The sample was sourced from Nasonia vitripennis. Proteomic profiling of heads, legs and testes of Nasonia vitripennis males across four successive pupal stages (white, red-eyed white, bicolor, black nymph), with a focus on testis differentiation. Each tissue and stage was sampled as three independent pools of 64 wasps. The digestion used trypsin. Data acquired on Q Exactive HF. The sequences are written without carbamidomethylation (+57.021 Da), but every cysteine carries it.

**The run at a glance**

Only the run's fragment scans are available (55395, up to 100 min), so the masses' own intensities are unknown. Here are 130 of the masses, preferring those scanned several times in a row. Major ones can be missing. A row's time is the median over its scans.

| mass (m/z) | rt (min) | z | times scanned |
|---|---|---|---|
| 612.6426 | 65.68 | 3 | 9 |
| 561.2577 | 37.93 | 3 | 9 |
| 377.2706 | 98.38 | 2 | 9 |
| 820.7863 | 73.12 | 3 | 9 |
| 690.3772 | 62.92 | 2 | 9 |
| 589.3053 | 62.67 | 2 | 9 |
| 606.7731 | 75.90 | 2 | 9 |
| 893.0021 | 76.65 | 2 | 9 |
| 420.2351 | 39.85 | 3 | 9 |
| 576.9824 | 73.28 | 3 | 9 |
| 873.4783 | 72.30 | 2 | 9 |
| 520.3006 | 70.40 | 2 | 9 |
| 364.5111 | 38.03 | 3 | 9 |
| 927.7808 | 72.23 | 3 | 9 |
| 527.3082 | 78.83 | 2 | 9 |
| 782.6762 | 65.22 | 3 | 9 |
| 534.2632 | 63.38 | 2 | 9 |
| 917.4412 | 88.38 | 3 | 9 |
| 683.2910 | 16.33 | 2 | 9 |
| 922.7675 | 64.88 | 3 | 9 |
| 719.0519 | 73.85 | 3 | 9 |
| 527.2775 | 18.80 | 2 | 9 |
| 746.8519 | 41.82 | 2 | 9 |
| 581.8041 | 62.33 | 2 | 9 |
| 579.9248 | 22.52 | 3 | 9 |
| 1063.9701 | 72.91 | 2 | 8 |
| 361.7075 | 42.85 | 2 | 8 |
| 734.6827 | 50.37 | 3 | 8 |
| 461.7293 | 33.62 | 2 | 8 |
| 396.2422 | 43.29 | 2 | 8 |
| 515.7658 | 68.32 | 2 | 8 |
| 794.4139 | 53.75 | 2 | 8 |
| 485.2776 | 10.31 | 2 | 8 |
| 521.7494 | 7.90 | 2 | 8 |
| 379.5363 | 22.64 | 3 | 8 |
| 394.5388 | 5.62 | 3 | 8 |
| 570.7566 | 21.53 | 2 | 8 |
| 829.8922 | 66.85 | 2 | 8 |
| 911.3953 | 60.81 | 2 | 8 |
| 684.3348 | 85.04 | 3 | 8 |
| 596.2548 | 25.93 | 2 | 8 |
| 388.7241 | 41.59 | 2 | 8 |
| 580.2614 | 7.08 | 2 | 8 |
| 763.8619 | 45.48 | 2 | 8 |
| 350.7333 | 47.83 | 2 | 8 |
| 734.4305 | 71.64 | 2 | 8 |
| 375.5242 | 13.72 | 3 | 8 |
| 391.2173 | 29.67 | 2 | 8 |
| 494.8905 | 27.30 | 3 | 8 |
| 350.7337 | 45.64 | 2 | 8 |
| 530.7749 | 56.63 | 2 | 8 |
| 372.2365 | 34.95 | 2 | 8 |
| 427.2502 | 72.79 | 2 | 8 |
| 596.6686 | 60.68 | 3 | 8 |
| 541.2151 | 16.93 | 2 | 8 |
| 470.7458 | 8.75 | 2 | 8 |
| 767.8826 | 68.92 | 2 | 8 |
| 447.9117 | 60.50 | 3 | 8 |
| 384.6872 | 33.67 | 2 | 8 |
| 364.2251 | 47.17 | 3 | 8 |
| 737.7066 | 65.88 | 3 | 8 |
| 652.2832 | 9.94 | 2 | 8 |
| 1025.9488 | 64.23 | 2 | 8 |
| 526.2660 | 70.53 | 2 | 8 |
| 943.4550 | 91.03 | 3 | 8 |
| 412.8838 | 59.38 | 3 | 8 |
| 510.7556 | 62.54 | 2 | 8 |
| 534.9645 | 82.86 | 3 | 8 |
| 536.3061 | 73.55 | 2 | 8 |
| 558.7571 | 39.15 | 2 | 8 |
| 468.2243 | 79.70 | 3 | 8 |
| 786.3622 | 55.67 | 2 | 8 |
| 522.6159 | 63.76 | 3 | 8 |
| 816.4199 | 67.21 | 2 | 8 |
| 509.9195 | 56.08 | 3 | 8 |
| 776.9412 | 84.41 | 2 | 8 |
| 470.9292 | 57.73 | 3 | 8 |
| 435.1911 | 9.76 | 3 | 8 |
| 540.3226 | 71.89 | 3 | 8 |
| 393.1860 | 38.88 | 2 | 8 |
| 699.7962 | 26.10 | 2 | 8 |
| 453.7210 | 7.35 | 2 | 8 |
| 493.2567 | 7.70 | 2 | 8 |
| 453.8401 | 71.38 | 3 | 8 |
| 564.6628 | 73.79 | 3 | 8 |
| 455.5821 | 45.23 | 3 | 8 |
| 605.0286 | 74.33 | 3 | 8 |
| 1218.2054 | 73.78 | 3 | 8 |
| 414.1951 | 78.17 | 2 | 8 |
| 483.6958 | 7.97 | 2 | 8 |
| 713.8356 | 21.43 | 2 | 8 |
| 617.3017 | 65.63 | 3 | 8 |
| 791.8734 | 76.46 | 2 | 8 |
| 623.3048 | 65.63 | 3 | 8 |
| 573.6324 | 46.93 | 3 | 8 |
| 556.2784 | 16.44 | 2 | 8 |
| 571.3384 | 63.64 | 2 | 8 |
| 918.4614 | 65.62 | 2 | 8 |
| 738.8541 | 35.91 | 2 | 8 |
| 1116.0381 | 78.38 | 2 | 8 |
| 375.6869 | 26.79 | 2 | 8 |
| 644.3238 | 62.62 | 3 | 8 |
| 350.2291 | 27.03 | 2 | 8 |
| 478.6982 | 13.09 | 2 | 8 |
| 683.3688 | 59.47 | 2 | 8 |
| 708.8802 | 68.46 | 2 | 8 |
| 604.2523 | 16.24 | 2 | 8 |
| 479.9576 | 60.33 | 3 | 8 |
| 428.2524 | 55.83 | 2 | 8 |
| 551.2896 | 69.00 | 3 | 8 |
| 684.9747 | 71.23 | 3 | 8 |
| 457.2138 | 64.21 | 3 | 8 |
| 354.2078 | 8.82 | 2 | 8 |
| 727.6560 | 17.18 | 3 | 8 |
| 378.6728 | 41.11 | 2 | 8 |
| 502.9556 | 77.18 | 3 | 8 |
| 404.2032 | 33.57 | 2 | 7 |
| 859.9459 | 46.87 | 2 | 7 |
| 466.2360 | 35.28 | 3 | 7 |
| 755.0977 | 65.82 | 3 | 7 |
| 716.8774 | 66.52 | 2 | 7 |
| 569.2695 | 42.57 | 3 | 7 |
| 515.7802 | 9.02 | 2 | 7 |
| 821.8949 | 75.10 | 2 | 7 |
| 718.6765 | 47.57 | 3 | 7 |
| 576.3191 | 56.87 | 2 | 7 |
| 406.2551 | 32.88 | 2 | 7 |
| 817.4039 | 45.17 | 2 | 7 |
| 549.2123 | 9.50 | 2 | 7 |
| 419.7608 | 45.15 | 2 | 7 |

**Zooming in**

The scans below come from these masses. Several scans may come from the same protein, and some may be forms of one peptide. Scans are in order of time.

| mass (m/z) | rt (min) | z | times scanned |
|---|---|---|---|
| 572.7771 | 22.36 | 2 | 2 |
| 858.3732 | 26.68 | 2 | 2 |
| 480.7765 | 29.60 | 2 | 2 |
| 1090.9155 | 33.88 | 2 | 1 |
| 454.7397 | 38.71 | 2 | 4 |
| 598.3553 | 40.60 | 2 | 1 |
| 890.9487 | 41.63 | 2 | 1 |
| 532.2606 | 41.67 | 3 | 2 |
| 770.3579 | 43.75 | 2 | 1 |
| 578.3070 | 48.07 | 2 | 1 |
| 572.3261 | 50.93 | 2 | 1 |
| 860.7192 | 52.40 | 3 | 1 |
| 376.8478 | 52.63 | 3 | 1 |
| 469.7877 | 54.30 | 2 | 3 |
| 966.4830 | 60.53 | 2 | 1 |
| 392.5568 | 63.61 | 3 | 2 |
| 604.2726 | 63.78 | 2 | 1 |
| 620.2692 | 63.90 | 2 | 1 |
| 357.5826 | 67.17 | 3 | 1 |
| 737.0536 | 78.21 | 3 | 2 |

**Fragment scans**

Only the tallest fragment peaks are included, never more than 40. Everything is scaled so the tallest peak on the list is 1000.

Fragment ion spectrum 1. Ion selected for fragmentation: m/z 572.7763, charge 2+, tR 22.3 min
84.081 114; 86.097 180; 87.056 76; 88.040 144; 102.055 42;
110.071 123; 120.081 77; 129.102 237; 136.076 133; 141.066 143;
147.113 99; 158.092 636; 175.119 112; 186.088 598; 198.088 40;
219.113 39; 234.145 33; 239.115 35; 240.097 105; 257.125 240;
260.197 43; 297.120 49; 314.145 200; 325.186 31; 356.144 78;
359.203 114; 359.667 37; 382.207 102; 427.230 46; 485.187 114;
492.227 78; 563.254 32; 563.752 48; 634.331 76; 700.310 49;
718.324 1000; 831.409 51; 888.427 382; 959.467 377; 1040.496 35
Annotation: y1 +K (147.113), y2 +S (234.145), y4 +EE (492.227), y6 +PE (718.324), y6++ (359.667), y7 +L (831.409), y8 +G (888.427), y9 +A (959.467), b2 +NA (186.088), b3 +A (257.125), b4 +G (314.145), b5 +L (427.230), y1-H2O (129.102), y6-H2O (700.310), b3-H2O (239.115), b3-NH3 (240.097), b4-NH3 (297.120), a1 (87.056), a2 (158.092), int PEE (356.144), int PEEE (485.187), Imm-K-NH3 (84.081), Imm-L/I (86.097), Imm-E (102.055)
Call: NAAGLPEEESK, confident, 99%
From: Methenyltetrahydrofolate synthase domain-containing protein (100123721, A0A7M7GHC4)

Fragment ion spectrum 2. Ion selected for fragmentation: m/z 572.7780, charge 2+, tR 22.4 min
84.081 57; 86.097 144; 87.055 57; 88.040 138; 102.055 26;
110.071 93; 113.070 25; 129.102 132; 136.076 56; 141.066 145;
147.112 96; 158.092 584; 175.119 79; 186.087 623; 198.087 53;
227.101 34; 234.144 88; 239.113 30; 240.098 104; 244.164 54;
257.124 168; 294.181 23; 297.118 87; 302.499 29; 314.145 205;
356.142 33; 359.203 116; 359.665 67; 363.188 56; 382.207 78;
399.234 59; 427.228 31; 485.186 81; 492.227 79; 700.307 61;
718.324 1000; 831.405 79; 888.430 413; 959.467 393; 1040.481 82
The same precursor as scan 1 and at about the same time. Shared peaks include scan 1's y1, y2, y4, y6, y6++, y7, y8 and y9.
Annotation: y1 +K (147.112), y2 +S (234.144), y3 +E (363.188), y4 +E (492.227), y6 +PE (718.324), y6++ (359.665), y7 +L (831.405), y8 +G (888.430), y9 +A (959.467), b2 +NA (186.087), b3 +A (257.124), b4 +G (314.145), b5 +L (427.228), y1-H2O (129.102), y6-H2O (700.307), b3-H2O (239.113), b3-NH3 (240.098), b4-NH3 (297.118), a1 (87.055), a2 (158.092), a5 (399.234), int PE (227.101), int PEE (356.142), int PEEE (485.186), Imm-K-NH3 (84.081), Imm-L/I (86.097), Imm-E (102.055)
Call: NAAGLPEEESK, confident, 99%
From: Methenyltetrahydrofolate synthase domain-containing protein (100123721, A0A7M7GHC4)

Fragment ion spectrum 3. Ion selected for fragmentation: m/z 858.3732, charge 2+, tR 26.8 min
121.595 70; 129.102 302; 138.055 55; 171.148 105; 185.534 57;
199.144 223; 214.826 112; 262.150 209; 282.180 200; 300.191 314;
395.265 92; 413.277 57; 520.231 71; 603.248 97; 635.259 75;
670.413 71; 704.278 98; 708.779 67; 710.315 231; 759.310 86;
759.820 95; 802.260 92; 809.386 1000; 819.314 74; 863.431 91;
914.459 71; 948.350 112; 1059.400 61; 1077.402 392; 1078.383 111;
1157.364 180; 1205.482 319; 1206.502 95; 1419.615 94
Annotation: y2 +SR (262.150), y4 +EE (520.231), y5 +D (635.259), y6 +S(+79.97) (802.260), y11++ (708.779), y12++ +T (759.310), b2 +VV (199.144), b3 +T (300.191), b4 +L (413.277), b6 +KE (670.413), y6-H3PO4 (704.278), y7-H3PO4 (819.314), y8-H3PO4 (948.350), y9-H3PO4 (1077.402), y9-H2O (1157.364), y10-H3PO4 (1205.482), y10-H3PO4++ (603.248), y12-H3PO4 (1419.615), y12-H3PO4++ (710.315), b3-H2O (282.180), b4-H2O (395.265), a2 (171.148), parent-H3PO4++ (809.386)
Call: VVTLKEEDS(+79.97)DEESR, confident, 99%
From: Methenyltetrahydrofolate synthase domain-containing protein (100123721, A0A7M7GHC4)

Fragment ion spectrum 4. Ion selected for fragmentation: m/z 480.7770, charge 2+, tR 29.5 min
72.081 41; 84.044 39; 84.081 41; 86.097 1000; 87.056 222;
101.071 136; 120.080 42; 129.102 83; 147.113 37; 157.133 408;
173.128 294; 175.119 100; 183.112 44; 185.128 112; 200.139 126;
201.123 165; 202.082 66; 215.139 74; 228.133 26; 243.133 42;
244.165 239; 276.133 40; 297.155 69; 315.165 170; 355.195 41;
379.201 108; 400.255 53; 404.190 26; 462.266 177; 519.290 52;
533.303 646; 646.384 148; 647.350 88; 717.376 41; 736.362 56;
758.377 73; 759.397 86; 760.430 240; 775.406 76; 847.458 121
Annotation: y1 +R (175.119), y4 +STV (462.266), y5 +A (533.303), y6 +I (646.384), y7 +N (760.430), y8 +S (847.458), b2 +LS (201.123), b3 +N (315.165), b2-H2O (183.112), b3-H2O (297.155), a2 (173.128), int IA-CO (157.133), int IA (185.128), int NI-CO (200.139), int SN (202.082), int NI (228.133), Imm-V (72.081), Imm-L/I (86.097), Imm-N (87.056)
Call: LSNIASTVR, confident, 99%
From: Methenyltetrahydrofolate synthase domain-containing protein (100123721, A0A7M7GHC4)

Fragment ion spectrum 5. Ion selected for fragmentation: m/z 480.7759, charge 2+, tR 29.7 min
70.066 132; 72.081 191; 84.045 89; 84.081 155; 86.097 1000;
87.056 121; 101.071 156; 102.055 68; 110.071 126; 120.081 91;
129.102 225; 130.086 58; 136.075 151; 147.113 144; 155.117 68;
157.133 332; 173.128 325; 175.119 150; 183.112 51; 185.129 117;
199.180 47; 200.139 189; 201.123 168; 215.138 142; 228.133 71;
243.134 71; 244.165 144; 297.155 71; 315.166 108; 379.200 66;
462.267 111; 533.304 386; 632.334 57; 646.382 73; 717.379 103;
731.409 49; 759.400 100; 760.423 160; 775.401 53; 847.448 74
The same precursor as scan 4 and at about the same time. The peaks in common include that scan's b2, b3, y1, y4, y5, y6 and y7.
Annotation: y1 +R (175.119), y4 +STV (462.267), y5 +A (533.304), y6 +I (646.382), y7 +N (760.423), b2 +LS (201.123), b3 +N (315.166), b2-H2O (183.112), b3-H2O (297.155), a2 (173.128), int IA-CO (157.133), int IA (185.129), int NI-CO (200.139), int NI (228.133), Imm-V (72.081), Imm-L/I (86.097), Imm-N (87.056)
Call: LSNIASTVR, confident, 99%
From: Methenyltetrahydrofolate synthase domain-containing protein (100123721, A0A7M7GHC4)

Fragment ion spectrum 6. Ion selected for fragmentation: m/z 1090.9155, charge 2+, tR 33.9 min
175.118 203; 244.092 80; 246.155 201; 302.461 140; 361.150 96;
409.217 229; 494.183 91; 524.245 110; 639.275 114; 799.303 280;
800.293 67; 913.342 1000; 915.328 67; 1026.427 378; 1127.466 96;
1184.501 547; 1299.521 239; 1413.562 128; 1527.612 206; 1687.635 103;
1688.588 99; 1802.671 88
Annotation: y1 +R (175.118), y2 +A (246.155), y3 +Y (409.217), y4 +D (524.245), y5 +D (639.275), y6 +C (799.303), y7 +N (913.342), y8 +I (1026.427), y9 +T (1127.466), y10 +G (1184.501), y11 +D (1299.521), y12 +N (1413.562), y13 +N (1527.612), y14 +C (1687.635), y15 +D (1802.671), b4 (494.183), b3-H2O (361.150), int QD (244.092)
Call: YSQDCNNDGTINCDDYAR, confident, 99%
From: lysozyme (A0A7M7TA47)

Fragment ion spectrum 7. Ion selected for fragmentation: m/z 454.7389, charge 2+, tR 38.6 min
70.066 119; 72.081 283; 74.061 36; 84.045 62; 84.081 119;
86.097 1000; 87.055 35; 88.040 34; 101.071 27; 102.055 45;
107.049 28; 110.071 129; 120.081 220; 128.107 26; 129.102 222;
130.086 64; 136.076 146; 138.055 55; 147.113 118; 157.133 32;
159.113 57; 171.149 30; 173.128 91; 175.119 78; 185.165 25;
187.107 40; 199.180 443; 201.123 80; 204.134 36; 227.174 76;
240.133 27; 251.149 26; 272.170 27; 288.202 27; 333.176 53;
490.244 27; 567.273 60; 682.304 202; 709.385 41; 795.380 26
Annotation: y1 +K (147.113), y3 +GE (333.176), y5 +SF (567.273), y6 +D (682.304), y7 +I (795.380), b2 +LI (227.174), y1-H2O (129.102), y1-NH3 (130.086), a2 (199.180), Imm-E-H2O (84.045), Imm-K-NH3 (84.081), Imm-L/I (86.097), Imm-D (88.040), Imm-E (102.055), Imm-F (120.081)
Call: LIDSFGEK, confident, 99%
From: Uncharacterized protein (100119862, A0A7M7GAV4)

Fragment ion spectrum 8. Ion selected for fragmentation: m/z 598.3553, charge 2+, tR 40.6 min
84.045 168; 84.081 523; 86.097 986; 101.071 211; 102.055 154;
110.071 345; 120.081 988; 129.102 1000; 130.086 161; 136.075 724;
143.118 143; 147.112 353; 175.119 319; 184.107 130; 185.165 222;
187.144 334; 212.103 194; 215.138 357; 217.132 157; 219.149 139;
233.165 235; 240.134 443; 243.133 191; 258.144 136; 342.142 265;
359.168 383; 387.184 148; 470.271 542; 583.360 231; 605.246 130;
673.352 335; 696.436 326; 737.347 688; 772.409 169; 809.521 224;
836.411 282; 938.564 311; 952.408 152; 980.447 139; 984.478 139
Annotation: y1 +R (175.119), y4 +PTP (470.271), y6 +LI (696.436), y7 +I (809.521), y8 +E (938.564), b2 +EK (258.144), b3 +E (387.184), b2-H2O (240.134), a1 (102.055), Imm-E-H2O (84.045), Imm-K-NH3 (84.081), Imm-L/I (86.097)
Call: EKEILIPTPR, confident, 99%
From: Methenyltetrahydrofolate synthase domain-containing protein (100123721, A0A7M7GHC4)

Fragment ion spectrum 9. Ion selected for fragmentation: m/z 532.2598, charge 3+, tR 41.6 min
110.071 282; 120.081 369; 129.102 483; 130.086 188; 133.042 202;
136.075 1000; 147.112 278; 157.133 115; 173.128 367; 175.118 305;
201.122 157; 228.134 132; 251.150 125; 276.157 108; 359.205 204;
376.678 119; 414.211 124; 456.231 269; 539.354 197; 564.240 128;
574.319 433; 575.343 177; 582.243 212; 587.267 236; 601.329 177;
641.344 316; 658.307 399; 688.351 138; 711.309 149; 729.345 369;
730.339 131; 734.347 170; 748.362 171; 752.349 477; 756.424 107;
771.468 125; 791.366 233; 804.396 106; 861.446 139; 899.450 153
Annotation: y1 +K (147.112), y2 +E (276.157), y6 (574.319), y7 +C (734.347), y8 +G (791.366), b2 +IH (251.150), b3 +Y (414.211), b6 +LGG (641.344), b7 +Y (804.396), y1-H2O (129.102), y1-NH3 (130.086), int LGG (228.134), Imm-H (110.071), Imm-C(cam) (133.042), Imm-Y (136.075)
Call: IHYLGGYGCGGALEK, confident, 99%
From: lysozyme (A0A7M7TA47)

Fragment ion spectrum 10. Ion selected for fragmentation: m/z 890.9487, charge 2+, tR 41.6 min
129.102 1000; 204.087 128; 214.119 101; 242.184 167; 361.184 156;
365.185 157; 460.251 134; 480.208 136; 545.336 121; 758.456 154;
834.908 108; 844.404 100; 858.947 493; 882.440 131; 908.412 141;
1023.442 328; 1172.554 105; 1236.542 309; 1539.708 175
Annotation: y3 +AM(+15.99)K (365.185), y4 +D (480.208), y8 (908.412), y9 +D (1023.442), y11 +NV (1236.542), y14 +GFV (1539.708), b2 +LK (242.184), b5 +GFV (545.336), b7 +NV (758.456), y1-H2O (129.102), y11-CH4SO (1172.554), parent-CH4SO++ (858.947), parent-NH3++ (882.440), int VN (214.119), int FVN (361.184), int FVNV (460.251)
Call: LKGFVNVDTNNVDAM(+15.99)K, probable, 90%
From: Uncharacterized protein (100119862, A0A7M7GAV4)

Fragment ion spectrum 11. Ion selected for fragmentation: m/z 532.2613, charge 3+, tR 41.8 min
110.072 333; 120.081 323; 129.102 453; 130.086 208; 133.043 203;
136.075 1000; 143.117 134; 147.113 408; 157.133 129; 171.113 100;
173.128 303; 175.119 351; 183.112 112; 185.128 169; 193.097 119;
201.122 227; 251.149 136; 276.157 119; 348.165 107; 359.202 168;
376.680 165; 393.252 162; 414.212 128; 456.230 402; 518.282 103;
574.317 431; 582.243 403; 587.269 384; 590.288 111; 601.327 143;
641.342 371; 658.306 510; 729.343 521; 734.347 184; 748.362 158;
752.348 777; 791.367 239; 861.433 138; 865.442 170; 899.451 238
The same precursor as scan 9 and at about the same time. The peaks in common include scan 9's b2, b3, b6, y1, y2, y6, y7 and y8.
Annotation: y1 +K (147.113), y2 +E (276.157), y6 (574.317), y7 +C (734.347), y8 +G (791.367), b2 +IH (251.149), b3 +Y (414.212), b6 +LGG (641.342), y1-H2O (129.102), y1-NH3 (130.086), Imm-H (110.072), Imm-C(cam) (133.043), Imm-Y (136.075)
Call: IHYLGGYGCGGALEK, confident, 99%
From: lysozyme (A0A7M7TA47)

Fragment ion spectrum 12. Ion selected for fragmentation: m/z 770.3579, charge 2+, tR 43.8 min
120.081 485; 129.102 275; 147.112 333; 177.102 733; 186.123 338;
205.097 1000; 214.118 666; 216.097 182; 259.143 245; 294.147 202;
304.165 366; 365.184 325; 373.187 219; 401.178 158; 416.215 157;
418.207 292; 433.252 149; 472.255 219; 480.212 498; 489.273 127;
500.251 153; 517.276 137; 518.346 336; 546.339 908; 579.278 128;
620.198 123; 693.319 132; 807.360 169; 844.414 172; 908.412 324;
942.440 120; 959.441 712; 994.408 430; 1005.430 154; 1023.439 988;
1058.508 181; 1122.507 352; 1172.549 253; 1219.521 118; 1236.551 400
Compared with scan 10, the neutral mass is about 241.18 Da lighter. Shared peaks include scan 10's y3, y4, y8, y9 and y11. Moved by the same mass: that scan's b7 to 517.276 (b5 here).
Annotation: y1 +K (147.112), y2 +M(+15.99) (294.147), y3 +A (365.184), y4 +D (480.212), y5 +V (579.278), y6 +N (693.319), y7 +N (807.360), y8 +T (908.412), y9 +D (1023.439), y10 +V (1122.507), y11 +N (1236.551), b2 +GF (205.097), b3 +V (304.165), b4 +N (418.207), b5 +V (517.276), y1-H2O (129.102), y4-CH4SO (416.215), y8-CH4SO (844.414), y9-CH4SO (959.441), y9-H2O (1005.430), y10-CH4SO (1058.508), y11-CH4SO (1172.549), y11-NH3 (1219.521), b4-NH3 (401.178), b5-NH3 (500.251), a2 (177.102), int VN-CO (186.123), int VN (214.118), int TN (216.097), Imm-F (120.081)
Call: GFVNVDTNNVDAM(+15.99)K, confident, 99%
From: Uncharacterized protein (100119862, A0A7M7GAV4)

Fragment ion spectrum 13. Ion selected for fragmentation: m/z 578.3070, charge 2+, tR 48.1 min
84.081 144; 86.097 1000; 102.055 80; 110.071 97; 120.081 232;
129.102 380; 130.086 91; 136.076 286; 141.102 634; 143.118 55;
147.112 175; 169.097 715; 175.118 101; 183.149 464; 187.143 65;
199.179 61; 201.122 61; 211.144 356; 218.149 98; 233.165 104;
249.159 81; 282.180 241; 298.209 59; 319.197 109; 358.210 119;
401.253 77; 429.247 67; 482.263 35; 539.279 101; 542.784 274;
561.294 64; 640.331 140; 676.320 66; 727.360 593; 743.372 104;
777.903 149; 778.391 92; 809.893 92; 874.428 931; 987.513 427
Annotation: y1 +K (147.112), y2 +A (218.149), y3 +T (319.197), y4 +Y (482.263), y5 +G (539.279), y6 +T (640.331), y7 +S (727.360), y8 +F (874.428), y9 +L (987.513), y10++ +P (542.784), b2 +AP (169.097), b3 +L (282.180), b4 +F (429.247), y1-H2O (129.102), y1-NH3 (130.086), y2-NH3 (201.122), a2 (141.102), a4 (401.253), int PL-CO (183.149), int PL (211.144), int PLF (358.210), Imm-K-NH3 (84.081), Imm-L/I (86.097), Imm-F (120.081), Imm-Y (136.076)
Call: APLFSTGYTAK, confident, 99%
From: Uncharacterized protein (100119862, A0A7M7GAV4)

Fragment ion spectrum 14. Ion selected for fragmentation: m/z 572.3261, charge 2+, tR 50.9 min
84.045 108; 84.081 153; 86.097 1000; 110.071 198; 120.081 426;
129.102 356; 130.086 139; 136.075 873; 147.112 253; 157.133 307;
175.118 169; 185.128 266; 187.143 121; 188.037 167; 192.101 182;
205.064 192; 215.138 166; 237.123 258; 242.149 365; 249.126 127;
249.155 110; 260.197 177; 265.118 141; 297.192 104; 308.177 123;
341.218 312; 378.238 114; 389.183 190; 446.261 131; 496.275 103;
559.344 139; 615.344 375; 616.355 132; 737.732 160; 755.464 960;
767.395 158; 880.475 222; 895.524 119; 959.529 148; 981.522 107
Annotation: y1 +K (147.112), y2 +I (260.197), y4 +GE (446.261), y5 +L (559.344), y7 +PV (755.464), y7++ (378.238), y9 +GM(+15.99) (959.529), b2 +LA (185.128), b3 +G (242.149), b4 +M(+15.99) (389.183), y1-H2O (129.102), y1-NH3 (130.086), y9-CH4SO (895.524), a2 (157.133), int GM(+15.99) (205.064), int PVLGE (496.275), Imm-E-H2O (84.045), Imm-K-NH3 (84.081), Imm-L/I (86.097)
Call: LAGM(+15.99)PVLGEIK, confident, 99%
From: Methenyltetrahydrofolate synthase domain-containing protein (100123721, A0A7M7GHC4)

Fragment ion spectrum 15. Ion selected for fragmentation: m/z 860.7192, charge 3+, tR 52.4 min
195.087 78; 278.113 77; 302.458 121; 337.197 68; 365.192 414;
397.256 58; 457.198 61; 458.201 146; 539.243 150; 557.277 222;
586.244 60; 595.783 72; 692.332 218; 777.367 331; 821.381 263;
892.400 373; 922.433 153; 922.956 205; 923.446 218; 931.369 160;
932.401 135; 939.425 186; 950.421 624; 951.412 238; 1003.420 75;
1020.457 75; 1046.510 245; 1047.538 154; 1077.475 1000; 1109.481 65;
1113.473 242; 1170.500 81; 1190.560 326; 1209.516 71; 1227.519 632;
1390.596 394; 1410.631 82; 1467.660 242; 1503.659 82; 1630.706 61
Annotation: y3 +HIK (397.256), y4 +C (557.277), y6 +GY (777.367), y7 +D (892.400), y8 +Q (1020.457), y9 +G (1077.475), y9++ (539.243), y10 +L (1190.560), y10++ (595.783), y12 +GY (1410.631), y13 +G (1467.660), y14 +Y (1630.706), b2 +HG (195.087), b4 +GL (365.192), b7 +PTE (692.332), b8 +E (821.381), b9 +E (950.421), b10 +Y (1113.473), b11 +G (1170.500), b12 +G (1227.519), b13 +Y (1390.596), b14 +L (1503.659), y8-NH3 (1003.420), b9-H2O (932.401), b12-H2O (1209.516), a4 (337.197), int YGG (278.113)
Call: HGGLPTEEEYGGYLGQDGYCHIK, confident, 99%
From: Uncharacterized protein (100119862, A0A7M7GAV4)

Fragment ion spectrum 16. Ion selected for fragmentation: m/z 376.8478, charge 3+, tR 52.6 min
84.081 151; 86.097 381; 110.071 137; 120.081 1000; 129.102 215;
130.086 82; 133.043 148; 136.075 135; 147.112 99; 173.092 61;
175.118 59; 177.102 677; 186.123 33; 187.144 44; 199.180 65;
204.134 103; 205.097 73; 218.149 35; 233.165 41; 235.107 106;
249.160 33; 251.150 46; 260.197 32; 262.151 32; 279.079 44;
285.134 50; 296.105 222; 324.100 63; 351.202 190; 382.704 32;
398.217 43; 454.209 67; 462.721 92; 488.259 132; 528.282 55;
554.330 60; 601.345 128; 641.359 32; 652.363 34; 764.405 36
Annotation: y1 +K (147.112), y2 +G (204.134), y3 +F (351.202), y4 +H (488.259), y5 +L (601.345), y6 +Y (764.405), y6++ (382.704), y7++ +C (462.721), b2 +GF (205.097), y1-H2O (129.102), y1-NH3 (130.086), y2-H2O (186.123), y7-NH3++ (454.209), a2 (177.102), int LH (251.150), int HF (285.134), int CY-CO (296.105), int CY (324.100), int LHF (398.217), Imm-K-NH3 (84.081), Imm-L/I (86.097), Imm-H (110.071), Imm-F (120.081), Imm-C(cam) (133.043), Imm-Y (136.075)
Call: GFCYLHFGK, confident, 99%
From: Methenyltetrahydrofolate synthase domain-containing protein (100123721, A0A7M7GHC4)

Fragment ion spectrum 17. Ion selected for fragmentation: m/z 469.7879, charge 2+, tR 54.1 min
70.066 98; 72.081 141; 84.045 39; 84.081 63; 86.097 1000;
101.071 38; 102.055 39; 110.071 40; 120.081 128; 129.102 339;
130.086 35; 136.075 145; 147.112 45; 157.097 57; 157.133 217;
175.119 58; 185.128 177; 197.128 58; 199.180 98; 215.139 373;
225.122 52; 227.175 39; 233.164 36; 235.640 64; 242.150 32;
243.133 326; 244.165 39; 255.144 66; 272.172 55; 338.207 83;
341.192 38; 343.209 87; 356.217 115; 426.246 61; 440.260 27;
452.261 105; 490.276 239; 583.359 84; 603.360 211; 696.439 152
Annotation: y1 +R (175.119), y2 +P (272.172), y4++ +PT (235.640), y5 +I (583.359), y6 +L (696.439), b2 +EI (243.133), b3 +L (356.217), y2-NH3 (255.144), y4-H2O (452.261), b2-H2O (225.122), b3-H2O (338.207), a1 (102.055), a2 (215.139), int IL-CO (199.180), int IL (227.175), Imm-P (70.066), Imm-E-H2O (84.045), Imm-L/I (86.097)
Call: EILIPTPR, confident, 99%
From: Methenyltetrahydrofolate synthase domain-containing protein (100123721, A0A7M7GHC4)

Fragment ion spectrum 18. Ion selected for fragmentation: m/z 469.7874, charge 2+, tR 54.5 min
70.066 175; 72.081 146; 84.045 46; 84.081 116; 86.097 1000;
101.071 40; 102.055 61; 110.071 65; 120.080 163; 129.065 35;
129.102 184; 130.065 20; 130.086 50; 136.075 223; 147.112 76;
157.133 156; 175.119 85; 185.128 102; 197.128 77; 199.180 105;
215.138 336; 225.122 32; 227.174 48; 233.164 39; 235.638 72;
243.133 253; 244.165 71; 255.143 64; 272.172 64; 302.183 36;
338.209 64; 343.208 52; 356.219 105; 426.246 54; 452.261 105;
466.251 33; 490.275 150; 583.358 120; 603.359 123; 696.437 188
The same precursor as scan 17 and at about the same time. Shared peaks include scan 17's b2, b3, y1, y2, y4++, y5 and y6.
Annotation: y1 +R (175.119), y2 +P (272.172), y4++ +PT (235.638), y5 +I (583.358), y6 +L (696.437), b2 +EI (243.133), b3 +L (356.219), y2-NH3 (255.143), y4-H2O (452.261), b2-H2O (225.122), b3-H2O (338.209), a1 (102.055), a2 (215.138), int IL-CO (199.180), int IL (227.174), Imm-P (70.066), Imm-E-H2O (84.045), Imm-L/I (86.097)
Call: EILIPTPR, confident, 99%
From: Methenyltetrahydrofolate synthase domain-containing protein (100123721, A0A7M7GHC4)

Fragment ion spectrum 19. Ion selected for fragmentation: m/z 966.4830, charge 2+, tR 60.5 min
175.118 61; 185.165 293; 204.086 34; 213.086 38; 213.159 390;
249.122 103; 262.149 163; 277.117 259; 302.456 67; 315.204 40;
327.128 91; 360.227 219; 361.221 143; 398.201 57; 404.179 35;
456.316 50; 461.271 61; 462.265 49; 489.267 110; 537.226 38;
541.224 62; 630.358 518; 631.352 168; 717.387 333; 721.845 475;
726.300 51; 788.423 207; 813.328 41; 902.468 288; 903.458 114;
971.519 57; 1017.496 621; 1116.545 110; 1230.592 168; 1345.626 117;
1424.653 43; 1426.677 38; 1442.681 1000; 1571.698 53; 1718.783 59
Annotation: none
Call: none found
Seems to contain ions of: LVFEPDNVDNASPATVSR [z=2] - y1 (175.118), b2 (213.159), y2 (262.149), b3 (360.227), y3 (361.221), y4 (462.265), b4 (489.267), y6 (630.358), y7 (717.387), y8 (788.423), y9 (902.468), y10 (1017.496), y13 (1345.626), y14 (1442.681)

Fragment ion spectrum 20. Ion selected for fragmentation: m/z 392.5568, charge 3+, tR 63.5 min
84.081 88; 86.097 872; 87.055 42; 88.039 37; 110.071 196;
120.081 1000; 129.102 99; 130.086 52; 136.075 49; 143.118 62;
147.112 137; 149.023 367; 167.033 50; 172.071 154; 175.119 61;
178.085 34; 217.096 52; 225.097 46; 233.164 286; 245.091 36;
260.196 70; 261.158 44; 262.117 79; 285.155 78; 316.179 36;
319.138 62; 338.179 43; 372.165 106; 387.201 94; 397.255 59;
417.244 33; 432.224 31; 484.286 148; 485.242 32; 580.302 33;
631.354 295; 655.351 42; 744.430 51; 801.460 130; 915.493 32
Annotation: y1 +K (147.112), y2 +I (260.196), y3 +H (397.255), y4 +S (484.286), y5 +F (631.354), y5++ (316.179), y6 +L (744.430), y7 +G (801.460), y8 +N (915.493), b2 +LF (261.158), b4 +NG (432.224), y1-H2O (129.102), y1-NH3 (130.086), a2 (233.164), int NG (172.071), int SH (225.097), int FN (262.117), int NGL (285.155), int FNG (319.138), int SHI (338.179), int FSH (372.165), Imm-K-NH3 (84.081), Imm-L/I (86.097), Imm-N (87.055), Imm-H (110.071), Imm-F (120.081)
Call: LFNGLFSHIK, confident, 99%
From: Methenyltetrahydrofolate synthase domain-containing protein (100123721, A0A7M7GHC4)

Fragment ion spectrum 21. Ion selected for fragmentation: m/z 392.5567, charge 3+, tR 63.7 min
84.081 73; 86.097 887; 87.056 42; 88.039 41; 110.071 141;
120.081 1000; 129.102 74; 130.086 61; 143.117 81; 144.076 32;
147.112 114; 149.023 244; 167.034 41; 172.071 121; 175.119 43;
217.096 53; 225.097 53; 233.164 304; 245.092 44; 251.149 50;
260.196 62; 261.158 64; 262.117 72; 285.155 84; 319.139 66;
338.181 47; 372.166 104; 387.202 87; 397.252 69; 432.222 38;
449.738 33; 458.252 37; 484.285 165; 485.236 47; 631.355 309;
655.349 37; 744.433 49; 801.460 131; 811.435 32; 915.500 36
The same precursor as scan 20 and at about the same time. Shared peaks include that scan's y1, y2, y3, y4, y5, y6, y7 and y8.
Annotation: y1 +K (147.112), y2 +I (260.196), y3 +H (397.252), y4 +S (484.285), y5 +F (631.355), y6 +L (744.433), y7 +G (801.460), y8 +N (915.500), y8++ (458.252), b2 +LF (261.158), b4 +NG (432.222), y1-H2O (129.102), y1-NH3 (130.086), b8-H2O++ (449.738), a2 (233.164), int NG-CO (144.076), int NG (172.071), int SH (225.097), int HI (251.149), int FN (262.117), int NGL (285.155), int FNG (319.139), int SHI (338.181), int FSH (372.166), Imm-K-NH3 (84.081), Imm-L/I (86.097), Imm-N (87.056), Imm-H (110.071), Imm-F (120.081)
Call: LFNGLFSHIK, confident, 99%
From: Methenyltetrahydrofolate synthase domain-containing protein (100123721, A0A7M7GHC4)

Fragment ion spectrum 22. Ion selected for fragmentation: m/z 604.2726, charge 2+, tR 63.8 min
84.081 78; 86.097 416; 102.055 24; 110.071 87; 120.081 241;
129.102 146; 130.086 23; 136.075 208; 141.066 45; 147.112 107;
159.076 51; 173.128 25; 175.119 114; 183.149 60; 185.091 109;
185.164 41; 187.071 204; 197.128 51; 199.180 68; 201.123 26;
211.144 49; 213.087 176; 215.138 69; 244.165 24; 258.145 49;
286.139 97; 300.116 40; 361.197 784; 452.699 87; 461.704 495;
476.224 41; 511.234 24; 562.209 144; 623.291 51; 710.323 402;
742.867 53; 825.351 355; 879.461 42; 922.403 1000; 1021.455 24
Annotation: y1 +R (175.119), y2 +W (361.197), y3 +D (476.224), y4 +F (623.291), y5 +S (710.323), y6 +D (825.351), y7 +P (922.403), y7++ (461.704), y8++ +V (511.234), b2 +AD (187.071), b3 +V (286.139), y7-H2O++ (452.699), a2 (159.076), a3 (258.145), int PD-CO (185.091), int VP (197.128), int PD (213.087), int PDS (300.116), int PDSFD (562.209), Imm-F (120.081)
Call: ADVPDSFDWR, confident, 99%
From: Uncharacterized protein (100119862, A0A7M7GAV4)

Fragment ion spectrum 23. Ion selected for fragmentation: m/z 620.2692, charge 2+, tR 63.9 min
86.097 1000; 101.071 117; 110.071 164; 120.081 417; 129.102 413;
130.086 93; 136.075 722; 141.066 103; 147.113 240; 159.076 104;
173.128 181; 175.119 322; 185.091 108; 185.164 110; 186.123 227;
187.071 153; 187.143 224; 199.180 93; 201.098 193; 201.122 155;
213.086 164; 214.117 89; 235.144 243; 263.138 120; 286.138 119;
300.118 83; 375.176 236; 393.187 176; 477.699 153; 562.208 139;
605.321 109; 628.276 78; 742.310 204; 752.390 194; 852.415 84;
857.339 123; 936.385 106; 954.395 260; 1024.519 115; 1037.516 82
Against scan 22, this peptide measures about 31.99 Da heavier. The peaks in common include that scan's b2, b3 and y1. Shifted by that mass, divided by the ion's charge: that scan's y2 to 393.187, y5 to 742.310, y6 to 857.339, y7 to 954.395, y7++ to 477.699.
Annotation: y1 +R (175.119), y2 +W(+31.99) (393.187), y5 +SFD (742.310), y6 +D (857.339), y7 +P (954.395), y7++ (477.699), b2 +AD (187.071), b3 +V (286.138), y2-H2O (375.176), y7-H2O (936.385), a2 (159.076), int PDS (300.118), Imm-F (120.081)
Call: ADVPDSFDW(+31.99)R, probable, 90%
From: Uncharacterized protein (100119862, A0A7M7GAV4)

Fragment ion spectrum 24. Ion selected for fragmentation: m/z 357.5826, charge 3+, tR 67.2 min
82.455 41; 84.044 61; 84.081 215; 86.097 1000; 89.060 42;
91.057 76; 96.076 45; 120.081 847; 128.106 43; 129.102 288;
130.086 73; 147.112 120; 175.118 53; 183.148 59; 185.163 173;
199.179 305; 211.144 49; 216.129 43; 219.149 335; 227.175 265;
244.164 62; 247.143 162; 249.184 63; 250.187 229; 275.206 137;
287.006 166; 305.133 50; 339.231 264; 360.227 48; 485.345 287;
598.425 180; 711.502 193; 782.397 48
Annotation: y1 +K (147.112), y2 +K (275.206), y4 +PL (485.345), y5 +L (598.425), y6 +L (711.502), b2 +FV (247.143), b3 +I (360.227), y1-H2O (129.102), y1-NH3 (130.086), a2 (219.149), int LP-CO (183.148), int IL-CO (199.179), int LP (211.144), int IL (227.175), Imm-K-NH3 (84.081), Imm-L/I (86.097), Imm-F (120.081)
Call: FVILLPLKK, confident, 99%
From: Methenyltetrahydrofolate synthase domain-containing protein (100123721, A0A7M7GHC4)

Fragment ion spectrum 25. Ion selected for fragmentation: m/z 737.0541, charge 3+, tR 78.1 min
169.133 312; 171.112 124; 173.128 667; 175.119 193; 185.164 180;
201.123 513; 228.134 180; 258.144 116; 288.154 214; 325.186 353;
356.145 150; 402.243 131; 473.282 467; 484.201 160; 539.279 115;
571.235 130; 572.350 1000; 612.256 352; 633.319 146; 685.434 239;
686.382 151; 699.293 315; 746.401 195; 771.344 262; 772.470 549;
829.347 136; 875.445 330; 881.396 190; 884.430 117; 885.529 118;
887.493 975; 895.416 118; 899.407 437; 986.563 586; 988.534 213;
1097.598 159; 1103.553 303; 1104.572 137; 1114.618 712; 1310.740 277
Annotation: y1 +R (175.119), y3 +NL (402.243), y4 +A (473.282), y5 +V (572.350), y6 +I (685.434), y7 +S (772.470), y8 +D (887.493), y9 +V (986.563), y10 +Q (1114.618), y12 +PV (1310.740), b2 +SI (201.123), b3 +S (288.154), b7 (771.344), b8 +Q (899.407), y10-NH3 (1097.598), b8-H2O (881.396), a2 (173.128), int VA (171.112), int VQ (228.134), int QPV (325.186), int PEE (356.145), int PEEQ (484.201), int PVQVD (539.279), int PEEQQ (612.256)
Call: SISPEEQQPVQVDSIVANLR, confident, 99%
From: Methenyltetrahydrofolate synthase domain-containing protein (100123721, A0A7M7GHC4)

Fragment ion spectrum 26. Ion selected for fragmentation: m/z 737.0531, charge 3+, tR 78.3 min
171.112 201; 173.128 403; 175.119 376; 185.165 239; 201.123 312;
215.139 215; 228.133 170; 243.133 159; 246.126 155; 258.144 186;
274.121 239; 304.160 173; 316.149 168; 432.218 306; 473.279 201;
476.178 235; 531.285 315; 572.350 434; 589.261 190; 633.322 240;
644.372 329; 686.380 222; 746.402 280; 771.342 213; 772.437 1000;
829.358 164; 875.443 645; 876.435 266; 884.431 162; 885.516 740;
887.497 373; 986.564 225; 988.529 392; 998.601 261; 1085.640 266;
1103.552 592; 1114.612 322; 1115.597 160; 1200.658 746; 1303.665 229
The same precursor as scan 25 and at about the same time. Recurring here: scan 25's b2, b7, y1, y4, y5, y8, y9 and y10.
Annotation: y1 +R (175.119), y4 +ANL (473.279), y5 +V (572.350), y8 +DSI (887.497), y9 +V (986.564), y10 +Q (1114.612), b2 +SI (201.123), b7 (771.342), a2 (173.128), int DSI (316.149)
Call: SISPEEQQPVQVDSIVANLR, probable, 90%
From: Methenyltetrahydrofolate synthase domain-containing protein (100123721, A0A7M7GHC4)

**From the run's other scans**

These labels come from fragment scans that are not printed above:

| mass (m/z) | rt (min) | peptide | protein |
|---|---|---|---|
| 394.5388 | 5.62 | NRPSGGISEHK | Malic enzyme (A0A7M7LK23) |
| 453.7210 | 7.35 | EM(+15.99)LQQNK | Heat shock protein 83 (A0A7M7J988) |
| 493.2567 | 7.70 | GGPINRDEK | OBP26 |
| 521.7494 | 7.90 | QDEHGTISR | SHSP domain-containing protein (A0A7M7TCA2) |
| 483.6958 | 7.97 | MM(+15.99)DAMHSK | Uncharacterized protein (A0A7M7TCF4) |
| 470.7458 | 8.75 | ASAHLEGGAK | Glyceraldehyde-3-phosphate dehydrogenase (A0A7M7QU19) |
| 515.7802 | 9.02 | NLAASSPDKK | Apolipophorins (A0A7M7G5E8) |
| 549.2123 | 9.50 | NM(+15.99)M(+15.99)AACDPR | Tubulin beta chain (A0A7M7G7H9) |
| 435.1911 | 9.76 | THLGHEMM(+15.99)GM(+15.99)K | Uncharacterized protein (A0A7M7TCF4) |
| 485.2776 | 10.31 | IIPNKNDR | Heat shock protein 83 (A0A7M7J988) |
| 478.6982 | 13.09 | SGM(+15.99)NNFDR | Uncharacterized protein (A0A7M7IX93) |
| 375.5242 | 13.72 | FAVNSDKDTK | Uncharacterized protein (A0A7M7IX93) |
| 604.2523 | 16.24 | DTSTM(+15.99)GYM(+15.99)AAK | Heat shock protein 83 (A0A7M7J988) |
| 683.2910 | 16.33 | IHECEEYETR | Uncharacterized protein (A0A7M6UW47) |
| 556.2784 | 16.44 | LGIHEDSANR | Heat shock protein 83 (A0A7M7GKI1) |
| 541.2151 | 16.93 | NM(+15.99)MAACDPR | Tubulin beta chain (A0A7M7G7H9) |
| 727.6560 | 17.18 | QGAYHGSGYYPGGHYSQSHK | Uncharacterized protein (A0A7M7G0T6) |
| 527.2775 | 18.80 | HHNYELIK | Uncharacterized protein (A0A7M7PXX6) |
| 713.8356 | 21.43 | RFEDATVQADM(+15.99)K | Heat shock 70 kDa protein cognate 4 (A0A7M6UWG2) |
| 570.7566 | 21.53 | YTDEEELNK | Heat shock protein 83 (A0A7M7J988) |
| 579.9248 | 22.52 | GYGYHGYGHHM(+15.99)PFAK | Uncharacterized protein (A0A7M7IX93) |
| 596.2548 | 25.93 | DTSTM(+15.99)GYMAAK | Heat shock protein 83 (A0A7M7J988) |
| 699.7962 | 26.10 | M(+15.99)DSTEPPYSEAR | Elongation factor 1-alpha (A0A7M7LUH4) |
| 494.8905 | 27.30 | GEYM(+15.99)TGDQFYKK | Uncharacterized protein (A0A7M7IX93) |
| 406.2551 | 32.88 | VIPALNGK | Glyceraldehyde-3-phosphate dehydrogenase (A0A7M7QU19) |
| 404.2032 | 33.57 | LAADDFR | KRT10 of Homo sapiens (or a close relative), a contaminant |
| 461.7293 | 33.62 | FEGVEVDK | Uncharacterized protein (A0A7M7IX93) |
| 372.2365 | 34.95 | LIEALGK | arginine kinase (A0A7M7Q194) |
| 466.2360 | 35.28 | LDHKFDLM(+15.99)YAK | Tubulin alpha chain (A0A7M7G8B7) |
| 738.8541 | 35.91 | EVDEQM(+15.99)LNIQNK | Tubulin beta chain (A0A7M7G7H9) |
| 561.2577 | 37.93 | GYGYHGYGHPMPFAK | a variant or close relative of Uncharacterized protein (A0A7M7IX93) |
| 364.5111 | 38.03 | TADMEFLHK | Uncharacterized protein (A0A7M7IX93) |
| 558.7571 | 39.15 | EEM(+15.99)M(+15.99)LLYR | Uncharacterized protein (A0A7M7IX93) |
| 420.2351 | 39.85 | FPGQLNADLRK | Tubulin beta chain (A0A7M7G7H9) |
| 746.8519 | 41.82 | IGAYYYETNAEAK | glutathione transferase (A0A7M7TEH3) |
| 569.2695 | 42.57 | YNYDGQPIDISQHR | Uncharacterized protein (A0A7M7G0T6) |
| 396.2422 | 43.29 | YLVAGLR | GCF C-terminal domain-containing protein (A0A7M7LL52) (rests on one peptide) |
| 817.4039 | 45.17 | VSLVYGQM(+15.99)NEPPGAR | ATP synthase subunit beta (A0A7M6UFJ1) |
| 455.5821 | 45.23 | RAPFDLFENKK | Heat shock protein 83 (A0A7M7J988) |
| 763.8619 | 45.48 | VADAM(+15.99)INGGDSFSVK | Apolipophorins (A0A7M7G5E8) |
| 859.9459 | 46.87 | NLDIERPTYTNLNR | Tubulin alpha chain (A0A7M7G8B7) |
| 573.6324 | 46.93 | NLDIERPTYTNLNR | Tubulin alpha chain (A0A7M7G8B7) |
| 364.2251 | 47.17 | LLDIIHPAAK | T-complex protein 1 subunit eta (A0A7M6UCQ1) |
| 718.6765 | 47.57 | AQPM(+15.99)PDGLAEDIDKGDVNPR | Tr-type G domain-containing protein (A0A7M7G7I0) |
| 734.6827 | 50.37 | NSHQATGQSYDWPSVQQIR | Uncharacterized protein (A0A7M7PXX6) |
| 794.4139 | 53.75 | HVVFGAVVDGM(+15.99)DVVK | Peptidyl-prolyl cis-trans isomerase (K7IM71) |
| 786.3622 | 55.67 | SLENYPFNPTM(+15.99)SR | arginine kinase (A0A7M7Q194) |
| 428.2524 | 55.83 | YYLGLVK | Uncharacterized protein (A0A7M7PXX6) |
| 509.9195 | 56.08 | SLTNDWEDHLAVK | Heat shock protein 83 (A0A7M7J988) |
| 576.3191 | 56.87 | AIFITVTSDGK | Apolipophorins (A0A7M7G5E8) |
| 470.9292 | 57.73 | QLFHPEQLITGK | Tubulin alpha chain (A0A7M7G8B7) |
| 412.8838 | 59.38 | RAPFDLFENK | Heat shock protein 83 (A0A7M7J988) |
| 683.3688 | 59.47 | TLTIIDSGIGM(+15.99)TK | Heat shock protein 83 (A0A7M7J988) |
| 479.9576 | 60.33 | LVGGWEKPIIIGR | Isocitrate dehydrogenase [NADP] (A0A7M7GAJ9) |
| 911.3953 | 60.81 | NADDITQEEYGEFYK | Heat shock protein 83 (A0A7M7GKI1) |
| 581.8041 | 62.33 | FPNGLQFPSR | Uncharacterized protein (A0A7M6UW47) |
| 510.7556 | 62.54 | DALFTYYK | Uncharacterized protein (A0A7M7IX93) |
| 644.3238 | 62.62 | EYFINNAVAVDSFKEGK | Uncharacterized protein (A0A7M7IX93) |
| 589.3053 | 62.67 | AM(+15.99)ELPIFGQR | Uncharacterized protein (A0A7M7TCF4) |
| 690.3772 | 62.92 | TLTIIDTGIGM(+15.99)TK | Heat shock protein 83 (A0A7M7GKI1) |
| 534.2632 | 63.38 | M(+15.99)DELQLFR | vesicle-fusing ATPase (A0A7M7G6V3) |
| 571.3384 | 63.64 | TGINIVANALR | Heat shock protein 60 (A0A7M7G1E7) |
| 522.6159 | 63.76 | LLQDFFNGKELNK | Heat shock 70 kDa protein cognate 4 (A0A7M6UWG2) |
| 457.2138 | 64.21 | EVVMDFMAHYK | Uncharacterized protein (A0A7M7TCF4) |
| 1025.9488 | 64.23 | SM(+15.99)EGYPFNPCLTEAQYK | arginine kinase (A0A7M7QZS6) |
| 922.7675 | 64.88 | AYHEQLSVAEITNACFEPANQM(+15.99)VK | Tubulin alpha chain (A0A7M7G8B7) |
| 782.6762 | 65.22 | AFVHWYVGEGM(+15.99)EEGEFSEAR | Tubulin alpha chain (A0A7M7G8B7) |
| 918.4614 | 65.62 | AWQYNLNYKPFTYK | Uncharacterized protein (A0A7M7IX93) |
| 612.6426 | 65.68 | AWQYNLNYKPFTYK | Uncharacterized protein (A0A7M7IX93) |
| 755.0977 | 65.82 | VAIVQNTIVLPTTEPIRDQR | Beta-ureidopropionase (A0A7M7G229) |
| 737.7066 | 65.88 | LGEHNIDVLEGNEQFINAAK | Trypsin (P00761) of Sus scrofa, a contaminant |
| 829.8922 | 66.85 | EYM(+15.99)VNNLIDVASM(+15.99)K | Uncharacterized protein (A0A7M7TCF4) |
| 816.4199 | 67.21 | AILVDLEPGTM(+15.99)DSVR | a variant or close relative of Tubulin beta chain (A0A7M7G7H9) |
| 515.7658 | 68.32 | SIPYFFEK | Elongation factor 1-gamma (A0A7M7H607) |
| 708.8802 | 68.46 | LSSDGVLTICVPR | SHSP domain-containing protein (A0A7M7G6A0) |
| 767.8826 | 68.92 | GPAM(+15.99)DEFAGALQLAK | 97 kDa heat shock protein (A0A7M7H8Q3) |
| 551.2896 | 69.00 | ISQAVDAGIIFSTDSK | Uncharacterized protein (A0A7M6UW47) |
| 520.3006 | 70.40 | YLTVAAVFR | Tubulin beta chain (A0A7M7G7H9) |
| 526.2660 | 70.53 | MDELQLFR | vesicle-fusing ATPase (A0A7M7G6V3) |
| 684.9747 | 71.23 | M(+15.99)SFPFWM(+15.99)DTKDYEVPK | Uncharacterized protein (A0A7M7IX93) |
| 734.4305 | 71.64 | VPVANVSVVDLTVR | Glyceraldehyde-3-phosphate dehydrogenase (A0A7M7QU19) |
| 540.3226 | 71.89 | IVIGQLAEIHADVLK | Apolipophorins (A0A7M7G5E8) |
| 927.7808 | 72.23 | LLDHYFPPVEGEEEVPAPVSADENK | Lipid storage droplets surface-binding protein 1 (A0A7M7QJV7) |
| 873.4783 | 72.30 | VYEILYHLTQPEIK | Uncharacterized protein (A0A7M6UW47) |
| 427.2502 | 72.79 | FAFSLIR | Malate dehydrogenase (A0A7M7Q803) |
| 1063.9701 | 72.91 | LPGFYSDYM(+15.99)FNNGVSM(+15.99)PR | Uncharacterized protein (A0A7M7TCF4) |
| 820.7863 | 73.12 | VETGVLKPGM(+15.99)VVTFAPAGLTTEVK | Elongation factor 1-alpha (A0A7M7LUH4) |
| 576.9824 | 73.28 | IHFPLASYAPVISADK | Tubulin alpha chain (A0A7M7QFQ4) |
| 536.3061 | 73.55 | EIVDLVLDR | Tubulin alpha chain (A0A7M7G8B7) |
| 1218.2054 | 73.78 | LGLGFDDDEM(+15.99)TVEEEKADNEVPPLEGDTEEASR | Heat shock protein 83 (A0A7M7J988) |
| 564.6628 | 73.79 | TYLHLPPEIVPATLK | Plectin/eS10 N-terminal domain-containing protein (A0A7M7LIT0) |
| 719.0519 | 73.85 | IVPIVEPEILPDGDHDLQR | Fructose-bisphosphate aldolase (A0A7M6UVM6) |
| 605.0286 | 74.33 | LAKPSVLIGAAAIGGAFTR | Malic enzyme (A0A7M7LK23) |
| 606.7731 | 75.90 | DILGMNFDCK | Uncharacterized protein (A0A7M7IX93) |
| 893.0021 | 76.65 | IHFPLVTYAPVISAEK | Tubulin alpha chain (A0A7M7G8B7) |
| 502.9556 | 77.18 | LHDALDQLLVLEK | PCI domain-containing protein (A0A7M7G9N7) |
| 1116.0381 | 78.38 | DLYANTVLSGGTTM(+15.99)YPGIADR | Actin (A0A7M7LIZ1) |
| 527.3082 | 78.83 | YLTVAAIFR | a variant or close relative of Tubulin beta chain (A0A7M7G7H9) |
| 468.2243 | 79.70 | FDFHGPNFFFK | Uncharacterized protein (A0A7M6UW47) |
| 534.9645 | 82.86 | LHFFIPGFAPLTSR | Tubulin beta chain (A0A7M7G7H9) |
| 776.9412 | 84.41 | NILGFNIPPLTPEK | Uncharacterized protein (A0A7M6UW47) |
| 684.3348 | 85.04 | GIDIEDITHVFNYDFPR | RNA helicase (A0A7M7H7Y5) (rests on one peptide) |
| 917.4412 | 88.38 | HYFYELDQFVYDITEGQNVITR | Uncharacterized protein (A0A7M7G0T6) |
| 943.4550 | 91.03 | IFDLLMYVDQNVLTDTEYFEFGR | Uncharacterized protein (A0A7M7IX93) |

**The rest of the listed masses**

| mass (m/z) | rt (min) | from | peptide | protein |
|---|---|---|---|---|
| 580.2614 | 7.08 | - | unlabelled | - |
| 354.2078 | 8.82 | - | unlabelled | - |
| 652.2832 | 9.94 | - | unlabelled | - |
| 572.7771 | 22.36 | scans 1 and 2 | NAAGLPEEESK | Methenyltetrahydrofolate synthase domain-containing protein (A0A7M7GHC4) |
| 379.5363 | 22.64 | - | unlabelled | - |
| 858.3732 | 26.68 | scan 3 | VVTLKEEDS(+79.97)DEESR | Methenyltetrahydrofolate synthase domain-containing protein (A0A7M7GHC4) |
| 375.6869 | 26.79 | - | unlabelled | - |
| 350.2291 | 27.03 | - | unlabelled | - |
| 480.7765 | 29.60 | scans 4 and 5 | LSNIASTVR | Methenyltetrahydrofolate synthase domain-containing protein (A0A7M7GHC4) |
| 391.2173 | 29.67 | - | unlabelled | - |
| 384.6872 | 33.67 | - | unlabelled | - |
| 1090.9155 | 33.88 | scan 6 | YSQDCNNDGTINCDDYAR | lysozyme (A0A7M7TA47) |
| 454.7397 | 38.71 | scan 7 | LIDSFGEK | Uncharacterized protein (A0A7M7GAV4) |
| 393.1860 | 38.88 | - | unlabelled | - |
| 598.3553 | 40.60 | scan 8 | EKEILIPTPR | Methenyltetrahydrofolate synthase domain-containing protein (A0A7M7GHC4) |
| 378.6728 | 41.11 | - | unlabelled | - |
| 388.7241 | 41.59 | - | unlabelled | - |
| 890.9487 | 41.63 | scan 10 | LKGFVNVDTNNVDAM(+15.99)K | Uncharacterized protein (A0A7M7GAV4) |
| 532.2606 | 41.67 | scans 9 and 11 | IHYLGGYGCGGALEK | lysozyme (A0A7M7TA47) |
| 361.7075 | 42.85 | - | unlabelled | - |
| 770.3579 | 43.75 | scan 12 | GFVNVDTNNVDAM(+15.99)K | Uncharacterized protein (A0A7M7GAV4) |
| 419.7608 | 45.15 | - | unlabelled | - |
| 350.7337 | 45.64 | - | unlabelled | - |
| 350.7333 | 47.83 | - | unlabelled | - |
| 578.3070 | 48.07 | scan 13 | APLFSTGYTAK | Uncharacterized protein (A0A7M7GAV4) |
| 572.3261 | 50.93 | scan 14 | LAGM(+15.99)PVLGEIK | Methenyltetrahydrofolate synthase domain-containing protein (A0A7M7GHC4) |
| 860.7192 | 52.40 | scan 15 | HGGLPTEEEYGGYLGQDGYCHIK | Uncharacterized protein (A0A7M7GAV4) |
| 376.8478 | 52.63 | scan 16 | GFCYLHFGK | Methenyltetrahydrofolate synthase domain-containing protein (A0A7M7GHC4) |
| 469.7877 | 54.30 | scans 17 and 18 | EILIPTPR | Methenyltetrahydrofolate synthase domain-containing protein (A0A7M7GHC4) |
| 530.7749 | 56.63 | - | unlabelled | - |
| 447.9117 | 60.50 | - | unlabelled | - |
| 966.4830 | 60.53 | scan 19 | unlabelled | - |
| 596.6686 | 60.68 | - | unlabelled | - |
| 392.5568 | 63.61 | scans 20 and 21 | LFNGLFSHIK | Methenyltetrahydrofolate synthase domain-containing protein (A0A7M7GHC4) |
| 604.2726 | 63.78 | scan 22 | ADVPDSFDWR | Uncharacterized protein (A0A7M7GAV4) |
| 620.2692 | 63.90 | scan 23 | ADVPDSFDW(+31.99)R | Uncharacterized protein (A0A7M7GAV4) |
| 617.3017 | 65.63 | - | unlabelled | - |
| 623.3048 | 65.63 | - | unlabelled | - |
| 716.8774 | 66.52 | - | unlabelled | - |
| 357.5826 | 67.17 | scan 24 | FVILLPLKK | Methenyltetrahydrofolate synthase domain-containing protein (A0A7M7GHC4) |
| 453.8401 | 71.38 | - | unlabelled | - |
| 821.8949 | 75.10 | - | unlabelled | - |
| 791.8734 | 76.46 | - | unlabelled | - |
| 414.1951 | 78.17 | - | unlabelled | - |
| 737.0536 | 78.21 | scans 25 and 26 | SISPEEQQPVQVDSIVANLR | Methenyltetrahydrofolate synthase domain-containing protein (A0A7M7GHC4) |
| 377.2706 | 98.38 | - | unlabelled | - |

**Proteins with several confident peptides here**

- Scans 1, 2, 3, 4, 5, 8, 14, 16, 17, 18, 20, 21, 24, 25 and 26: 10 peptides of Methenyltetrahydrofolate synthase domain-containing protein (100123721, A0A7M7GHC4). These scans cover residues 213-252, 377-387, 396-409, 506-514, 539-547 and 552-571 of its 606 residues.
- Scans 6, 9 and 11: 2 peptides of lysozyme (A0A7M7TA47). These scans cover residues 108-140 of its 155 residues.
- Scans 7, 10, 12, 13, 15, 22 and 23: 6 peptides of Uncharacterized protein (100119862, A0A7M7GAV4). These scans cover residues 25-35, 141-148, 332-341, 413-435 and 443-458 of its 553 residues.